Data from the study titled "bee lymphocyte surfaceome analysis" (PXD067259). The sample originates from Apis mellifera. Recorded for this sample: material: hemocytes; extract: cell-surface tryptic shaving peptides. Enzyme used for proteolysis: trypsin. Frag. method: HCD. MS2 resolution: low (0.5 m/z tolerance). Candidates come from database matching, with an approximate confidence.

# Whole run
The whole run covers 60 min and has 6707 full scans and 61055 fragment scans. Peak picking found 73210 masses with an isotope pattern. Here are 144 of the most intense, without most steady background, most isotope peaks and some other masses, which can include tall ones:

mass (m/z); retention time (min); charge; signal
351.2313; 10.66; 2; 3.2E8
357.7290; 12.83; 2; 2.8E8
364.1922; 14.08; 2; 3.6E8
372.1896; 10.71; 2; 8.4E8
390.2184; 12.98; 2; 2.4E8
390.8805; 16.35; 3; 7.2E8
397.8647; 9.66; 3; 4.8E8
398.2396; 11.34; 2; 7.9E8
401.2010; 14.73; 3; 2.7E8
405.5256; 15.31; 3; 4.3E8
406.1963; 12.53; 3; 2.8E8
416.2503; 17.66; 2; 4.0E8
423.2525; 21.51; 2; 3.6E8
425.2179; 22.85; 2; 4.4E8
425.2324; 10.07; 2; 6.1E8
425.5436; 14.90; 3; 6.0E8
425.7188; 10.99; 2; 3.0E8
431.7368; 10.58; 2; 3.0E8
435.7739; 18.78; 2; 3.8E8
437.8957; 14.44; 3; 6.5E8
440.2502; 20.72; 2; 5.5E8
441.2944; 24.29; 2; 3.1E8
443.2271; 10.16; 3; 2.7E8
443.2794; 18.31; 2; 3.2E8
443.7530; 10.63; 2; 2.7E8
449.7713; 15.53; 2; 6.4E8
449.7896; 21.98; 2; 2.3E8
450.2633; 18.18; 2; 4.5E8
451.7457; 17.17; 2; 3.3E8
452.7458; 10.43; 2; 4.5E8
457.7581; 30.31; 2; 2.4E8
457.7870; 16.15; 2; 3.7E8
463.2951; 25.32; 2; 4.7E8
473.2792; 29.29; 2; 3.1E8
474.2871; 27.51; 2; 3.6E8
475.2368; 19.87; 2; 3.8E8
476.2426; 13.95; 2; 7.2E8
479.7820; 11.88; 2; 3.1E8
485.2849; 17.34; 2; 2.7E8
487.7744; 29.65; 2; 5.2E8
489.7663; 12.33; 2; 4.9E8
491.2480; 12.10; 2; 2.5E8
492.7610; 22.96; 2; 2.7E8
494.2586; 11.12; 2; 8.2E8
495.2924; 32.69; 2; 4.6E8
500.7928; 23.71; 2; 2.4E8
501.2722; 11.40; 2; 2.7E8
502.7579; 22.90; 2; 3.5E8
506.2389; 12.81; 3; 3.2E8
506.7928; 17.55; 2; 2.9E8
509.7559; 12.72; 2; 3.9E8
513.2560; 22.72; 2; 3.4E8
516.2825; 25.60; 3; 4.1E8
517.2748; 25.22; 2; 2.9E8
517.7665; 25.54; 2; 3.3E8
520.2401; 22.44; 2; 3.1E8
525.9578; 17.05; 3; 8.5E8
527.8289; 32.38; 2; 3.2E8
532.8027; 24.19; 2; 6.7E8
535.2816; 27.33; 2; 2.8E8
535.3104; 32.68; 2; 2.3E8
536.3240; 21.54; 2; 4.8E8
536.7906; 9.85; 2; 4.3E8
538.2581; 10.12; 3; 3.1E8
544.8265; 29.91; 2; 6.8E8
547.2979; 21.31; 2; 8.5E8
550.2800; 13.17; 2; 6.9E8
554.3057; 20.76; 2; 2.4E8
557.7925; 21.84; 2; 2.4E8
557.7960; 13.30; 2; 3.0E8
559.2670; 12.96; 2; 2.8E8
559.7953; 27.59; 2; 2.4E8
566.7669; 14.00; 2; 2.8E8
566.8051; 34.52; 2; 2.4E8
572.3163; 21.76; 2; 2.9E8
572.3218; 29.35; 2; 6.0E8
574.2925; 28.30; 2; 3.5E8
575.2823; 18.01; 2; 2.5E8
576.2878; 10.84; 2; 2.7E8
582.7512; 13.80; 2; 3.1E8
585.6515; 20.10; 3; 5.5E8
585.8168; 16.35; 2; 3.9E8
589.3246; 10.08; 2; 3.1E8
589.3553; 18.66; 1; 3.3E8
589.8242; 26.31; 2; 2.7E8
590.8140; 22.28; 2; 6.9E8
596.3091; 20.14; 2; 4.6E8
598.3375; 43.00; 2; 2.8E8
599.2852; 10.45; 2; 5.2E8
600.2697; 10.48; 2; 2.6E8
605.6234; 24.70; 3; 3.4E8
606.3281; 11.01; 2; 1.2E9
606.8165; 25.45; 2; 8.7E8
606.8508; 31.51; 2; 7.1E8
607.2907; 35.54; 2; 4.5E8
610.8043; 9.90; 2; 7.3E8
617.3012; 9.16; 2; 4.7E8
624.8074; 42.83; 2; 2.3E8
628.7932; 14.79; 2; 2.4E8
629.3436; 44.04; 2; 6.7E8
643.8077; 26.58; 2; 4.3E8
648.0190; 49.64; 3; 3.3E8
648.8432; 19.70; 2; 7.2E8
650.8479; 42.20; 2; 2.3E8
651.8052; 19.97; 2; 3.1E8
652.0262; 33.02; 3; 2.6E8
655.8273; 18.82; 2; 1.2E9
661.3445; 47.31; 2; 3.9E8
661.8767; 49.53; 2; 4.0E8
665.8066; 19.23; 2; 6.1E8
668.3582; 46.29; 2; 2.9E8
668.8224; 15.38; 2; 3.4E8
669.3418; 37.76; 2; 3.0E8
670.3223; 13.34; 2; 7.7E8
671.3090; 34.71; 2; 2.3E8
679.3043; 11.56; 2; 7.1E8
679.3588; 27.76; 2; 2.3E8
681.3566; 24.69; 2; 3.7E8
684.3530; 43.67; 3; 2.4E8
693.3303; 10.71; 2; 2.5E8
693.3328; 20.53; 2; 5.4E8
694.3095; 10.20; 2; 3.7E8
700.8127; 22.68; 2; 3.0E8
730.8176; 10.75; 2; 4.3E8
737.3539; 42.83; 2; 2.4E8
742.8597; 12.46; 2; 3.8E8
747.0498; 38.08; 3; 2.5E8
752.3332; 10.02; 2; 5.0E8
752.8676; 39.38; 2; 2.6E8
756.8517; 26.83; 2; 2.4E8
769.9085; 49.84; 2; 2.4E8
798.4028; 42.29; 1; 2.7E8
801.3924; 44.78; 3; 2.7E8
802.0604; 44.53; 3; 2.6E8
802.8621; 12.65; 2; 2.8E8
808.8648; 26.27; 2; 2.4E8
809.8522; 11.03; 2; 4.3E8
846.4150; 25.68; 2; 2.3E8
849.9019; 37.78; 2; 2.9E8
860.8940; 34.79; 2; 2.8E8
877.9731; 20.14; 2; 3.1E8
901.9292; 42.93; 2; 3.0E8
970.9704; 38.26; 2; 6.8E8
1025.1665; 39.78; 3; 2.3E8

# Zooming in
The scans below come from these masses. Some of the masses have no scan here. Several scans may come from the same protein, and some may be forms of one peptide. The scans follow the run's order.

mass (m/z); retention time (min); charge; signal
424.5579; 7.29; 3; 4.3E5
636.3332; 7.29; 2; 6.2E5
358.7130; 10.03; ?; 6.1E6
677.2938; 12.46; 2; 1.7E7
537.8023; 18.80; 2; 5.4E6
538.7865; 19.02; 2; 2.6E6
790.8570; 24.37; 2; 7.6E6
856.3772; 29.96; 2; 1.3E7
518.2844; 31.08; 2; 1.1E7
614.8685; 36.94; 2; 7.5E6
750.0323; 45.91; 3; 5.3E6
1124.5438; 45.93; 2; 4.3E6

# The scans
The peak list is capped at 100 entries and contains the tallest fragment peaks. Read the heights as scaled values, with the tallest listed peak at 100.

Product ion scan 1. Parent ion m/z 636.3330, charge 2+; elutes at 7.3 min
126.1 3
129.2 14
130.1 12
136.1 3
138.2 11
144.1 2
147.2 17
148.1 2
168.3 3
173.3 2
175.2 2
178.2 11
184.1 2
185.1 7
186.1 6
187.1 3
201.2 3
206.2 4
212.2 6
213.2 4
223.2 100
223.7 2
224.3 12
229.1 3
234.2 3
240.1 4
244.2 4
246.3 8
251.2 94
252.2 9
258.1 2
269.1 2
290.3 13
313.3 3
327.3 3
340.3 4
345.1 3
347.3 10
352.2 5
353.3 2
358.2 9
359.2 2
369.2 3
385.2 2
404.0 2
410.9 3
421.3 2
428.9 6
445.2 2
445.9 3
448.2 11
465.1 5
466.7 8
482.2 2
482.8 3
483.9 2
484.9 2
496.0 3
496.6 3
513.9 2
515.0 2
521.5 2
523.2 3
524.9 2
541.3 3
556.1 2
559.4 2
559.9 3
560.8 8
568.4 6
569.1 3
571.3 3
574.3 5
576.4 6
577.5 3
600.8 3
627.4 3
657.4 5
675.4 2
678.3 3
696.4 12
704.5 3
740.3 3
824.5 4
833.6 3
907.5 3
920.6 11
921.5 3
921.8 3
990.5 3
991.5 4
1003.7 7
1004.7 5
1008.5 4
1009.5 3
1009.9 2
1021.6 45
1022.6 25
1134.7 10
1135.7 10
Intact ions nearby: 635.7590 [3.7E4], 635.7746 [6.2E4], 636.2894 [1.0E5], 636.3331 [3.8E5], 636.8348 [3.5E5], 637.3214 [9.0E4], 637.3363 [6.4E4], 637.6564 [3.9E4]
Identified fragments: 147.2 y1 +K | 246.3 y2 +V | 347.3 y3 +T | 448.2 y4 +T | 576.4 y5 +Q | 704.5 y6 +Q | 833.6 y7 +E | 920.6 y8 +S | 1021.6 y9 +T | 1134.7 y10 +L | 251.2 b2 +HL | 352.2 b3 +T | 568.4 b5 +SE | 696.4 b6 +Q | 824.5 b7 +Q | 129.2 y1-H2O | 421.3 b4-H2O | 678.3 b6-H2O | 907.5 b8-H2O | 1008.5 b9-H2O | 223.2 a2 | 577.5 y5 iso1 | 921.5 y8 iso1 | 1022.6 y9 iso1
Best hit: HLTSEQQTTVK
Est. probability: 0.99

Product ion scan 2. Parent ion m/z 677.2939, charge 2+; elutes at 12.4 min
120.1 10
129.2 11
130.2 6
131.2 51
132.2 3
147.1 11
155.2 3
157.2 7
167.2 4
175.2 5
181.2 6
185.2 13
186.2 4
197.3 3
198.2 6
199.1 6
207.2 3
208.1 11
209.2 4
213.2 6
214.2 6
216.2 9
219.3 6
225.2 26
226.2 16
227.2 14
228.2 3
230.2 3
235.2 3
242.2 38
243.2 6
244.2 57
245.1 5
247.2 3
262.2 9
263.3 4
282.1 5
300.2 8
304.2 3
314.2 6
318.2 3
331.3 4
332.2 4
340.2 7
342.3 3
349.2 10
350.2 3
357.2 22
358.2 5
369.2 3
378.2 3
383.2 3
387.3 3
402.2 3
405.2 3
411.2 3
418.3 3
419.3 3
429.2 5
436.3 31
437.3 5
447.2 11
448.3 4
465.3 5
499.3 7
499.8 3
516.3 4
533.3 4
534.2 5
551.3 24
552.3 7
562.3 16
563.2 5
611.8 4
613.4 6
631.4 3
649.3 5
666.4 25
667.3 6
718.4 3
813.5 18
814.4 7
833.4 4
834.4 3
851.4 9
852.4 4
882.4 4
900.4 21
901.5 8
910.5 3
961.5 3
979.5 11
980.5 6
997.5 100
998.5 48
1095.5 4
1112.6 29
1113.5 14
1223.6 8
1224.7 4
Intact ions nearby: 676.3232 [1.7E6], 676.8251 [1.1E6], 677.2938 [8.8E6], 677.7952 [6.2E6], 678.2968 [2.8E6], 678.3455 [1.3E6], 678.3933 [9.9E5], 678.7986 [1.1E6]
Identified fragments: 147.1 y1 +K | 262.2 y2 +D | 349.2 y3 +S | 436.3 y4 +S | 551.3 y5 +D | 666.4 y6 +D | 813.5 y7 +F | 900.4 y8 +S | 997.5 y9 +P | 1112.6 y10 +D | 242.2 b2 +IQ | 357.2 b3 +D | 129.2 y1-H2O | 244.2 y2-H2O | 331.3 y3-H2O | 332.2 y3-NH3 | 418.3 y4-H2O | 533.3 y5-H2O | 534.2 y5-NH3 | 649.3 y6-NH3 | 882.4 y8-H2O | 979.5 y9-H2O | 1095.5 y10-NH3 | 1223.6 y11-NH3 | 225.2 b2-NH3 | 340.2 b3-NH3 | 214.2 a2 | 120.1 immonium F | 350.2 y3 iso1 | 358.2 b3 iso1 | 552.3 y5 iso1 | 667.3 y6 iso1 | 814.4 y7 iso1 | 998.5 y9 iso1 | 1113.5 y10 iso1 | 1224.7 y11-NH3 iso1
Best hit: IQDPSFDDSSDK
Est. probability: 0.99

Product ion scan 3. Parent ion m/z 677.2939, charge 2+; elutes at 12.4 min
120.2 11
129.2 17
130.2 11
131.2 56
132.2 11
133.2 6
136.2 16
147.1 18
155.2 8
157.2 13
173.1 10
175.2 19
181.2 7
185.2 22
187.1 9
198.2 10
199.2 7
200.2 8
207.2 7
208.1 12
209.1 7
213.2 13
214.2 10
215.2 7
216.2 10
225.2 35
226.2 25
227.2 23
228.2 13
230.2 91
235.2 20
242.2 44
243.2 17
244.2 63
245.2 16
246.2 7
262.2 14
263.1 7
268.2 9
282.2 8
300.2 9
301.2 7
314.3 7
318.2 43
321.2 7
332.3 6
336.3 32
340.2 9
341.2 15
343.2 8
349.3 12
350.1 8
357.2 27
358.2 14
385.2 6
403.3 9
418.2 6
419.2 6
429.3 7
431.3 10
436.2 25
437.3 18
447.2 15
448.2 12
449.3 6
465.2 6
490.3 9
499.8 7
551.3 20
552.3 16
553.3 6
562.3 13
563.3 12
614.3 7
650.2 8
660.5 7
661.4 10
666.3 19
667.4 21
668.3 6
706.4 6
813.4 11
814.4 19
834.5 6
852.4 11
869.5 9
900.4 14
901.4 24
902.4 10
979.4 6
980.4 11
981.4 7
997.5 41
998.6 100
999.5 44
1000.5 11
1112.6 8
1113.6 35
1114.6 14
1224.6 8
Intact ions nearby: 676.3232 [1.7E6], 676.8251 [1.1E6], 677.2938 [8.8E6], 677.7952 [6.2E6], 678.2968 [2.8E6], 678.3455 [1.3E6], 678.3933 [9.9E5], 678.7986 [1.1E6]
Same precursor as scan 2 and at about the same time. Recurring here: scan 2's y2, y3, y5, y6, y7, y8, y9 and y10.
Identified fragments: 147.1 y1 +K | 262.2 y2 +D | 349.3 y3 +S | 551.3 y5 +DS | 666.3 y6 +D | 813.4 y7 +F | 900.4 y8 +S | 997.5 y9 +P | 1112.6 y10 +D | 242.2 b2 +IQ | 357.2 b3 +D | 129.2 y1-H2O | 244.2 y2-H2O | 332.3 y3-NH3 | 418.2 y4-H2O | 419.2 y4-NH3 | 979.4 y9-H2O | 980.4 y9-NH3 | 225.2 b2-NH3 | 340.2 b3-NH3 | 901.4 b8-NH3 | 660.5 a6 | 436.2 y4 or b4-H2O | 120.2 immonium F | 902.4 b8-NH3 iso1 | 981.4 y9-NH3 iso1
Best hit: IQDPSFDDSSDK
Est. probability: 0.99

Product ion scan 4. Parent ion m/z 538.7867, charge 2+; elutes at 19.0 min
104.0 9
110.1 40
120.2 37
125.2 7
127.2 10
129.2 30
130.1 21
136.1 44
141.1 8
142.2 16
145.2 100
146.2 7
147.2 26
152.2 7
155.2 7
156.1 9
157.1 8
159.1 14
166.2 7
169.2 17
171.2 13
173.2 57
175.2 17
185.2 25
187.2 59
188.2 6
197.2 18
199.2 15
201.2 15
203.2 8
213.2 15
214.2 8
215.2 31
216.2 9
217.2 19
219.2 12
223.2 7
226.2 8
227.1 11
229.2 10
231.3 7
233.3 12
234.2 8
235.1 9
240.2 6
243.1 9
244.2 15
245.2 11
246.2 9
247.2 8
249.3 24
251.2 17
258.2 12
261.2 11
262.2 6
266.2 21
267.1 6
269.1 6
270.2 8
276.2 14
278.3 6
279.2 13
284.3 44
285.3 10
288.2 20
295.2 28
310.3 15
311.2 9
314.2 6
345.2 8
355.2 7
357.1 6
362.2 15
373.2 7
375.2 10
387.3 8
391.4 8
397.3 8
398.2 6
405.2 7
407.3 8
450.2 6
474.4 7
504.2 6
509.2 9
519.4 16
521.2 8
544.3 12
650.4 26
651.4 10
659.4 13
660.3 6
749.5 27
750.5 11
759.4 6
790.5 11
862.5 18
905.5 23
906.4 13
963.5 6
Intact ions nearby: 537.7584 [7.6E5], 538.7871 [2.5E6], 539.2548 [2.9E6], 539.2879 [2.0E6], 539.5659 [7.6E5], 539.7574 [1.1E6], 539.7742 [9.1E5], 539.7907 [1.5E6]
Identified fragments: 147.2 y1 +K | 276.2 y2 +E | 405.2 y3 +E | 519.4 y4 +N | 650.4 y5 +M | 749.5 y6 +V | 862.5 y7 +I | 963.5 y8 +T | 215.2 b2 +LT | 129.2 y1-H2O | 258.2 y2-H2O | 387.3 y3-H2O | 197.2 b2-H2O | 310.3 b3-H2O | 187.2 a2 | 104.0 immonium M | 651.4 y5 iso1 | 750.5 y6 iso1
Best hit: LTIVMNEEK
Est. probability: 0.99

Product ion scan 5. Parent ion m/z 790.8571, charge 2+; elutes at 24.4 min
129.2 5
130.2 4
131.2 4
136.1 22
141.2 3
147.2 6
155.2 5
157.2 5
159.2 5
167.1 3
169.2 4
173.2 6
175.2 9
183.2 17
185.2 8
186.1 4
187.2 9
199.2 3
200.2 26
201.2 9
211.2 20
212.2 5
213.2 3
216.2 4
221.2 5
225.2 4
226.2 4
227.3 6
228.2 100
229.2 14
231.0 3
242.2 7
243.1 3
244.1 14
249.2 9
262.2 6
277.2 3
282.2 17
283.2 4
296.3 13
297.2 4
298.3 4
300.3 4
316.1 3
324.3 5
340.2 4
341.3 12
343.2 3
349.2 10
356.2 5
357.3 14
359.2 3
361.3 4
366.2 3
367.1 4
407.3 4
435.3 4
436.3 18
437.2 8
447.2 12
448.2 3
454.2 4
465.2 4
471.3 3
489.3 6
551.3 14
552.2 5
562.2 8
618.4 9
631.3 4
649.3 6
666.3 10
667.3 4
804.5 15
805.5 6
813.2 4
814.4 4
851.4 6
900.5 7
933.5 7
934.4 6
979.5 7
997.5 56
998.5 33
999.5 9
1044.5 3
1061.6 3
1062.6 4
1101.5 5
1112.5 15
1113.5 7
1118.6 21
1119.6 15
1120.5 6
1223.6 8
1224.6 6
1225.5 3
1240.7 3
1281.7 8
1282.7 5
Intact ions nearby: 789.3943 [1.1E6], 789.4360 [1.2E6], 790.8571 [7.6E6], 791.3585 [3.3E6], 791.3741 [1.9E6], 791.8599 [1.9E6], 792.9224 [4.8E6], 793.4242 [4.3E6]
Compared with scan 2, this peptide measures about 227.13 Da heavier. The peaks in common include scan 2's y2, y3, y4, y5, y6, y8, y9 and y10.
Identified fragments: 147.2 y1 +K | 262.2 y2 +D | 349.2 y3 +S | 436.3 y4 +S | 551.3 y5 +D | 666.3 y6 +D | 900.5 y8 +SF | 997.5 y9 +P | 1112.5 y10 +D | 228.2 b2 +LN | 341.3 b3 +I | 129.2 y1-H2O | 244.1 y2-H2O | 649.3 y6-NH3 | 979.5 y9-H2O | 1223.6 y11-NH3 | 211.2 b2-NH3 | 324.3 b3-NH3 | 200.2 a2 | 552.2 y5 iso1 | 667.3 y6 iso1 | 998.5 y9 iso1 | 1113.5 y10 iso1 | 1224.6 y11-NH3 iso1
Best hit: LNIQDPSFDDSSDK
Est. probability: 0.99

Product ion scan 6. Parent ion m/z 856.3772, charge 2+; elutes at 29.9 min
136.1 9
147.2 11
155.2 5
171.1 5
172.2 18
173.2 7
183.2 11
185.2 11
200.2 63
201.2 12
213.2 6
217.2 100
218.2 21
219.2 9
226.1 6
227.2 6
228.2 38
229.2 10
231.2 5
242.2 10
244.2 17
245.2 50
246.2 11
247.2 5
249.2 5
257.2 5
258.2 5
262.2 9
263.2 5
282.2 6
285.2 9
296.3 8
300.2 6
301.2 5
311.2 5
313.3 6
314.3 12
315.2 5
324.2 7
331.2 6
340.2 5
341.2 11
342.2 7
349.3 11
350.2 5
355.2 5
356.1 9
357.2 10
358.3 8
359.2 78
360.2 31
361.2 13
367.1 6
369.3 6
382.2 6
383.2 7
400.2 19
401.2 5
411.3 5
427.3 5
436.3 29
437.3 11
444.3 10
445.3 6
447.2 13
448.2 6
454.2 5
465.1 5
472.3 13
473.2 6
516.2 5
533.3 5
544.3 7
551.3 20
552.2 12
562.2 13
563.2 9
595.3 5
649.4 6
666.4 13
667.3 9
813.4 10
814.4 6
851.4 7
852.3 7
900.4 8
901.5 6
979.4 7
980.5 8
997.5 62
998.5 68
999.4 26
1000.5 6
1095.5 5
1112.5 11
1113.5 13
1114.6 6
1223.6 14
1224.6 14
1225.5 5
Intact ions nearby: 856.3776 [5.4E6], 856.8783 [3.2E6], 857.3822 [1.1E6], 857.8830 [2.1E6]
Relative to scan 5, this peptide measures about 131.04 Da heavier. Recurring here: that scan's y2, y3, y4, y5, y6, y8, y9 and y10. Shifted by that mass: that scan's b2 to 359.2 (b3 here), b3 to 472.3 (b4 here).
Identified fragments: 147.2 y1 +K | 262.2 y2 +D | 349.3 y3 +S | 436.3 y4 +S | 551.3 y5 +D | 666.4 y6 +D | 813.4 y7 +F | 900.4 y8 +S | 997.5 y9 +P | 1112.5 y10 +D | 245.2 b2 +ML | 359.2 b3 +N | 472.3 b4 +I | 244.2 y2-H2O | 533.3 y5-H2O | 649.4 y6-NH3 | 979.4 y9-H2O | 980.5 y9-NH3 | 1095.5 y10-NH3 | 227.2 b2-H2O | 341.2 b3-H2O | 454.2 b4-H2O | 217.2 a2 | 444.3 a4 | 437.3 y4 iso1 | 473.2 b4 iso1 | 814.4 y7 iso1 | 901.5 y8 iso1
Best hit: MLNIQDPSFDDSSDK
Est. probability: 0.99

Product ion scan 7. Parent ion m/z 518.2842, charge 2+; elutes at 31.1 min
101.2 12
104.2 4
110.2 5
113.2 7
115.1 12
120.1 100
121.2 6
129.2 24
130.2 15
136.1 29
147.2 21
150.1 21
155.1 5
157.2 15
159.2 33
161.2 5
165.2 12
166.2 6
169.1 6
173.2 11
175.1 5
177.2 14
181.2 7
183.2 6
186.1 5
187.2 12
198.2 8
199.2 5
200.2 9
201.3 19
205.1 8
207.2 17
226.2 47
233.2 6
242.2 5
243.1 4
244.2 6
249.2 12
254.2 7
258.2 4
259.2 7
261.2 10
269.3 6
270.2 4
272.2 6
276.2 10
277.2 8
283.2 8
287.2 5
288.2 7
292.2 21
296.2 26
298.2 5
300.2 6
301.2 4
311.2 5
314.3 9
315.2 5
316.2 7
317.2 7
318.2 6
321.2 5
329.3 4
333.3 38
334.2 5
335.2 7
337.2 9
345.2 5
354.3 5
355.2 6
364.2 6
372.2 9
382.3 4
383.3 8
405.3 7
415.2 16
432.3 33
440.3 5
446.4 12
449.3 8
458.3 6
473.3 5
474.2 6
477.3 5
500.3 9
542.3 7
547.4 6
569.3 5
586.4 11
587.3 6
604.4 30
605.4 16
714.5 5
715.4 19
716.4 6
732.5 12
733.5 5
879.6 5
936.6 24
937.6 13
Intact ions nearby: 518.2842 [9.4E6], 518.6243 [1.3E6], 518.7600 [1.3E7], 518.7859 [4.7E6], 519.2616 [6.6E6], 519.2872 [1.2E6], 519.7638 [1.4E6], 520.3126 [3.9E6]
Identified fragments: 147.2 y1 +K | 333.3 y2 +W | 446.4 y3 +L | 547.4 y4 +T | 604.4 y5 +G | 732.5 y6 +Q | 879.6 y7 +F | 936.6 y8 +G | 157.2 b2 +VG | 432.3 b4 +FQ | 316.2 y2-NH3 | 586.4 y5-H2O | 714.5 y6-H2O | 715.4 y6-NH3 | 415.2 b4-NH3 | 276.2 a3 | 129.2 a2 or y1-H2O | 120.1 immonium F | 159.2 immonium W | 605.4 y5 iso1 | 716.4 y6-NH3 iso1 | 733.5 y6 iso1 | 937.6 y8 iso1
Best hit: VGFQGTLWK
Est. probability: 0.99

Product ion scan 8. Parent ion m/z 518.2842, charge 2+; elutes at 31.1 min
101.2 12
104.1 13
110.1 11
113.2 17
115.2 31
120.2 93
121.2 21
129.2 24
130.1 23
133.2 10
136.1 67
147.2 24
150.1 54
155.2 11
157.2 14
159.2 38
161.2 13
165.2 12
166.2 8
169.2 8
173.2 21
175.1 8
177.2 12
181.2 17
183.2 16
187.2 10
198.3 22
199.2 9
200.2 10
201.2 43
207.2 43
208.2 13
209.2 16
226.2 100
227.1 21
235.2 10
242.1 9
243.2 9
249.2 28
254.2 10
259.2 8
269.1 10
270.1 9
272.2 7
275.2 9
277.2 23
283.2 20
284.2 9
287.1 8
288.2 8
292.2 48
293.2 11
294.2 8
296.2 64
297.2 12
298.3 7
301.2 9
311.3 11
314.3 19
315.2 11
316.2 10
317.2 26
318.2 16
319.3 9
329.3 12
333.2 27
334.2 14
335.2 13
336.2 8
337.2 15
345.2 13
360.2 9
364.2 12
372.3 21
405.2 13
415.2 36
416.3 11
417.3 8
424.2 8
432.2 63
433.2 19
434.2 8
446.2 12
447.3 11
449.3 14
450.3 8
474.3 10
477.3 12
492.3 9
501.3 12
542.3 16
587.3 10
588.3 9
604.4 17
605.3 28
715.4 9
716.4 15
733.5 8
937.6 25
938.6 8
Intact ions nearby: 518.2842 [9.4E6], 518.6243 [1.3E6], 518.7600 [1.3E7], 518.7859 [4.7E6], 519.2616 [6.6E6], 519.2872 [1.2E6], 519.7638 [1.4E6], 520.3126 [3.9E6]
The same precursor as scan 7 and at about the same time. The peaks in common include that scan's b2, b4, y1, y2, y3 and y5.
Identified fragments: 147.2 y1 +K | 333.2 y2 +W | 446.2 y3 +L | 604.4 y5 +GT | 157.2 b2 +VG | 432.2 b4 +FQ | 287.1 b3-NH3 | 415.2 b4-NH3 | 129.2 a2 or y1-H2O | 120.2 immonium F | 159.2 immonium W | 416.3 b4-NH3 iso1 | 433.2 b4 iso1
Best hit: VGFQGTLWK
Est. probability: 0.95

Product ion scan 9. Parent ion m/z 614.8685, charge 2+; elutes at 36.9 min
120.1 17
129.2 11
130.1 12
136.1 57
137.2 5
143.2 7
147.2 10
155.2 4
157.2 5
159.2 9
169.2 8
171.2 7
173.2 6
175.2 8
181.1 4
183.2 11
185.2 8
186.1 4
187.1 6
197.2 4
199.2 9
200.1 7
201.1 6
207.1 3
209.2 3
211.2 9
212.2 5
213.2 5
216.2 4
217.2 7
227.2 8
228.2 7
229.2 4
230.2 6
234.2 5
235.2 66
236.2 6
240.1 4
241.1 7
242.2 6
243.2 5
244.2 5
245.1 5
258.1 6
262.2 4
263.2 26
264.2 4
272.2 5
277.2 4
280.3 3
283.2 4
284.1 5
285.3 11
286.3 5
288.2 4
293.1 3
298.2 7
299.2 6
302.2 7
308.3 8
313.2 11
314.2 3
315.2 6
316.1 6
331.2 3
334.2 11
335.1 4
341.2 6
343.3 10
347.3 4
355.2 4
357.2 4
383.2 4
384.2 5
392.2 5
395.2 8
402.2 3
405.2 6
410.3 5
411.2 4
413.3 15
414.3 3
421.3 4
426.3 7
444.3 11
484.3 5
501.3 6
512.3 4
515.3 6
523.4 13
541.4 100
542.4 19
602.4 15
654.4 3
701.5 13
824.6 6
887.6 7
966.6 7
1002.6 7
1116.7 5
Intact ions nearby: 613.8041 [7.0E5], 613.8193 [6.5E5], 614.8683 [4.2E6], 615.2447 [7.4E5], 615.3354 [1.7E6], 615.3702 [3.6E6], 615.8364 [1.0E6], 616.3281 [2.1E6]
Identified fragments: 147.2 y1 +K | 234.2 y2 +S | 347.3 y3 +L | 444.3 y4 +P | 541.4 y5 +P | 654.4 y6 +I | 824.6 y8 +GL | 966.6 y10 +AA | 263.2 b2 +YV | 334.2 b3 +A | 129.2 y1-H2O | 130.1 y1-NH3 | 216.2 y2-H2O | 217.2 y2-NH3 | 426.3 y4-H2O | 523.4 y5-H2O | 235.2 a2 | 542.4 y5 iso1
Best hit: YVAAGLIPPLSK
Est. probability: 0.99

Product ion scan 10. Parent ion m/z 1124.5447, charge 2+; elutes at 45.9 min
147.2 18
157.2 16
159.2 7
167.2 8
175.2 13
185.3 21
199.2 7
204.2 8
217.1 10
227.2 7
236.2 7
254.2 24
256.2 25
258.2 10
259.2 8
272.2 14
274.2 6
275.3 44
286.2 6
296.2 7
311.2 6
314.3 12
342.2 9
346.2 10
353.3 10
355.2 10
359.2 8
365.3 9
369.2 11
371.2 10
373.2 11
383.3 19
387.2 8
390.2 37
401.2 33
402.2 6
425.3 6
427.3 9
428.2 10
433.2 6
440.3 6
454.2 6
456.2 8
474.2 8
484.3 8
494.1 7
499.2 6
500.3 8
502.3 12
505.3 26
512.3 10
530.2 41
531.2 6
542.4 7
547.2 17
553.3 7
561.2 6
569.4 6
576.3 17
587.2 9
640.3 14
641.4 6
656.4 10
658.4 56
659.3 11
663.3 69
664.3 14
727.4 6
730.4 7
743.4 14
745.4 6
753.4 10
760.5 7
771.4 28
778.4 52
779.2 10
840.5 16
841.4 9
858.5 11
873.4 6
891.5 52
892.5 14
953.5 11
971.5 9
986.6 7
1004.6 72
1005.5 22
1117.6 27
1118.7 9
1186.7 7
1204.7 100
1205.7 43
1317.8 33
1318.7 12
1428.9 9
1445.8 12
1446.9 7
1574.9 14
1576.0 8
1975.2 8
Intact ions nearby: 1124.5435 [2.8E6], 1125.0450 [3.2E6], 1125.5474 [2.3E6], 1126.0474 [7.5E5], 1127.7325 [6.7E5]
Identified fragments: 147.2 y1 +K | 275.3 y3 +GA | 390.2 y4 +D | 505.3 y5 +D | 576.3 y6 +A | 663.3 y7 +S | 778.4 y8 +D | 891.5 y9 +L | 1004.6 y10 +L | 1117.6 y11 +I | 1204.7 y12 +S | 1317.8 y13 +I | 1445.8 y14 +Q | 1574.9 y15 +E | 175.2 b2 +SS | 274.2 b3 +V | 371.2 b4 +P | 258.2 y3-NH3 | 373.2 y4-NH3 | 760.5 y8-H2O | 873.4 y9-H2O | 986.6 y10-H2O | 1186.7 y12-H2O | 157.2 b2-H2O | 256.2 b3-H2O | 353.3 b4-H2O | 440.3 b5-H2O | 656.4 b7-H2O | 664.3 y7 iso1 | 779.2 y8 iso1 | 892.5 y9 iso1 | 1005.5 y10 iso1 | 1118.7 y11 iso1 | 1205.7 y12 iso1 | 1318.7 y13 iso1 | 1446.9 y14 iso1 | 1576.0 y15 iso1
Best hit: SSVPSSEEQISILLDSADDGAK
Est. probability: 0.98

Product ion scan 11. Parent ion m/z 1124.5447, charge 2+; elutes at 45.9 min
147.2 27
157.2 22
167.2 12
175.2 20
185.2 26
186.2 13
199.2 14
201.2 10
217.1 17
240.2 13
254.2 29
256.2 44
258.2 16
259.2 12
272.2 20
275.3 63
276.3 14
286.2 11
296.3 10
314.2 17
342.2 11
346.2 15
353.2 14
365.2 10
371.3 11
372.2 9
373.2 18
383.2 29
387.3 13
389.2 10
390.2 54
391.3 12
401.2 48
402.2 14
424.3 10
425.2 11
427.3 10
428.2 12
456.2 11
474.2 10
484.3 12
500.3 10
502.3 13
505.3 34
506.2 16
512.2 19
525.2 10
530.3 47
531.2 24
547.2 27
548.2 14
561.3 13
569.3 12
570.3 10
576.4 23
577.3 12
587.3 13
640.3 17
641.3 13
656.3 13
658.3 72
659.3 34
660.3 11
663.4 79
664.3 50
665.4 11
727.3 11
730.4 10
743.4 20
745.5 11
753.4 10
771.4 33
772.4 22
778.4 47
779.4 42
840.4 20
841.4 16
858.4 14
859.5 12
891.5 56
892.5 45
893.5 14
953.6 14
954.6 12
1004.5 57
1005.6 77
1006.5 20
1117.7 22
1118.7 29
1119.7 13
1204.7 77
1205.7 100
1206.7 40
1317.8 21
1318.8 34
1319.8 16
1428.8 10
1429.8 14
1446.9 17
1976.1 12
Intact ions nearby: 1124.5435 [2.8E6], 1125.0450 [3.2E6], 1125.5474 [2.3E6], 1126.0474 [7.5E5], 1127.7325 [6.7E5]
The same precursor as scan 10 and at about the same time. Recurring here: that scan's y6, y7, y8, y9, y10, y11, y12 and y13.
Identified fragments: 275.3 y3 +GAK | 390.2 y4 +D | 505.3 y5 +D | 576.4 y6 +A | 663.4 y7 +S | 778.4 y8 +D | 891.5 y9 +L | 1004.5 y10 +L | 1117.7 y11 +I | 1204.7 y12 +S | 1317.8 y13 +I | 175.2 b2 +SS | 371.3 b4 +VP | 201.2 y2-NH3 | 258.2 y3-NH3 | 1428.8 y14-NH3 | 157.2 b2-H2O | 256.2 b3-H2O | 353.2 b4-H2O | 656.3 b7-H2O | 147.2 y1 or a2 | 391.3 y4 iso1
Best hit: SSVPSSEEQISILLDSADDGAK
Est. probability: 0.98

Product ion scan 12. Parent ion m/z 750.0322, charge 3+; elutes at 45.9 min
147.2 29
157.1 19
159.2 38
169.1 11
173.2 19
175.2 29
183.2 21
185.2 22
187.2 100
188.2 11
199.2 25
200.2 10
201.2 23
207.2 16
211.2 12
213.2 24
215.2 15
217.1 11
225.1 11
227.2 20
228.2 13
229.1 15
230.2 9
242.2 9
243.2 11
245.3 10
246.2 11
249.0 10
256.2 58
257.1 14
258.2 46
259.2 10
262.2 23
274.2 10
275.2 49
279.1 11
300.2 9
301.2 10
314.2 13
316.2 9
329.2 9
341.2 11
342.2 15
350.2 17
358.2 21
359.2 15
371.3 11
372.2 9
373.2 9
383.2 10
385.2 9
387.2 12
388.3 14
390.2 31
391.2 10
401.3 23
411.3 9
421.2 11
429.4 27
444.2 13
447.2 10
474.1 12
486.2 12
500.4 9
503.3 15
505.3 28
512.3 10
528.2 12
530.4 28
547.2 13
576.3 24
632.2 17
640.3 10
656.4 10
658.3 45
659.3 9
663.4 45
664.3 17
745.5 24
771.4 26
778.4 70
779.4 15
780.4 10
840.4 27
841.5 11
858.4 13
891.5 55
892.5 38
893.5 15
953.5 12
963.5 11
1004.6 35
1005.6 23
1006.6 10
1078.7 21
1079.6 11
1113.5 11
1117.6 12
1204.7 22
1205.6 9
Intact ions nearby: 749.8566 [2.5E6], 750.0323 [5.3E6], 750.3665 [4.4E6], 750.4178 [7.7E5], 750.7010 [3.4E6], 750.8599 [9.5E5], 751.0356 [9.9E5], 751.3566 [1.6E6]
Same neutral mass as scan 10, in a different charge state and at about the same time. The peaks in common include scan 10's y5, y6, y7, y8, y9, y10, y11 and y12.
Identified fragments: 147.2 y1 +K | 275.2 y3 +GA | 390.2 y4 +D | 505.3 y5 +D | 576.3 y6 +A | 663.4 y7 +S | 778.4 y8 +D | 891.5 y9 +L | 1004.6 y10 +L | 1117.6 y11 +I | 1204.7 y12 +S | 175.2 b2 +SS | 274.2 b3 +V | 371.3 b4 +P | 201.2 y2-NH3 | 258.2 y3-NH3 | 373.2 y4-NH3 | 157.1 b2-H2O | 256.2 b3-H2O | 1113.5 b11-H2O | 246.2 a3 | 391.2 y4 iso1 | 664.3 y7 iso1 | 779.4 y8 iso1 | 892.5 y9 iso1 | 1005.6 y10 iso1 | 1205.6 y12 iso1
Best hit: SSVPSSEEQISILLDSADDGAK
Est. probability: 0.99

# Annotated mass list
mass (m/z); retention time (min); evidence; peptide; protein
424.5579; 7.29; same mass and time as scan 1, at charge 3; HLTSEQQTTVK; Prohibitin-2 (A0A7M7RB08)
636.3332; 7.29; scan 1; HLTSEQQTTVK; Prohibitin-2 (A0A7M7RB08)
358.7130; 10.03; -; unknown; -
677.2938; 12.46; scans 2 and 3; IQDPSFDDSSDK; Prohibitin-2 (A0A7M7RB08)
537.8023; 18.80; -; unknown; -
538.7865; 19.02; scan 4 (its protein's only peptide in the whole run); LTIVMNEEK; Ribosomal RNA-processing protein 43 (A0A7M7RAN5) (rests on one peptide)
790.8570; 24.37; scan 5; LNIQDPSFDDSSDK; Prohibitin-2 (A0A7M7RB08)
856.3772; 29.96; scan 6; MLNIQDPSFDDSSDK; Prohibitin-2 (A0A7M7RB08)
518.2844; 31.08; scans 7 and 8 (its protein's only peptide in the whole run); VGFQGTLWK; Protein kish (A0A7M7FZ32) (rests on one peptide)
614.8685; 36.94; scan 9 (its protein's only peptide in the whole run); YVAAGLIPPLSK; NADH dehydrogenase [ubiquinone] 1 alpha subcomplex assembly factor 3 (A0A7M7GWD6) (rests on one peptide)
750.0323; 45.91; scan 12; SSVPSSEEQISILLDSADDGAK; Prohibitin-2 (A0A7M7RB08)
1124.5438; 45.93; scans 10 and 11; SSVPSSEEQISILLDSADDGAK; Prohibitin-2 (A0A7M7RB08)

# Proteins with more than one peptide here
- Scans 1, 2, 3, 5, 6, 10, 11 and 12: 5 peptides of Prohibitin-2 (551944, A0A7M7RB08). These scans cover residues 272-286, 309-319 and 328-349 of its 353 residues.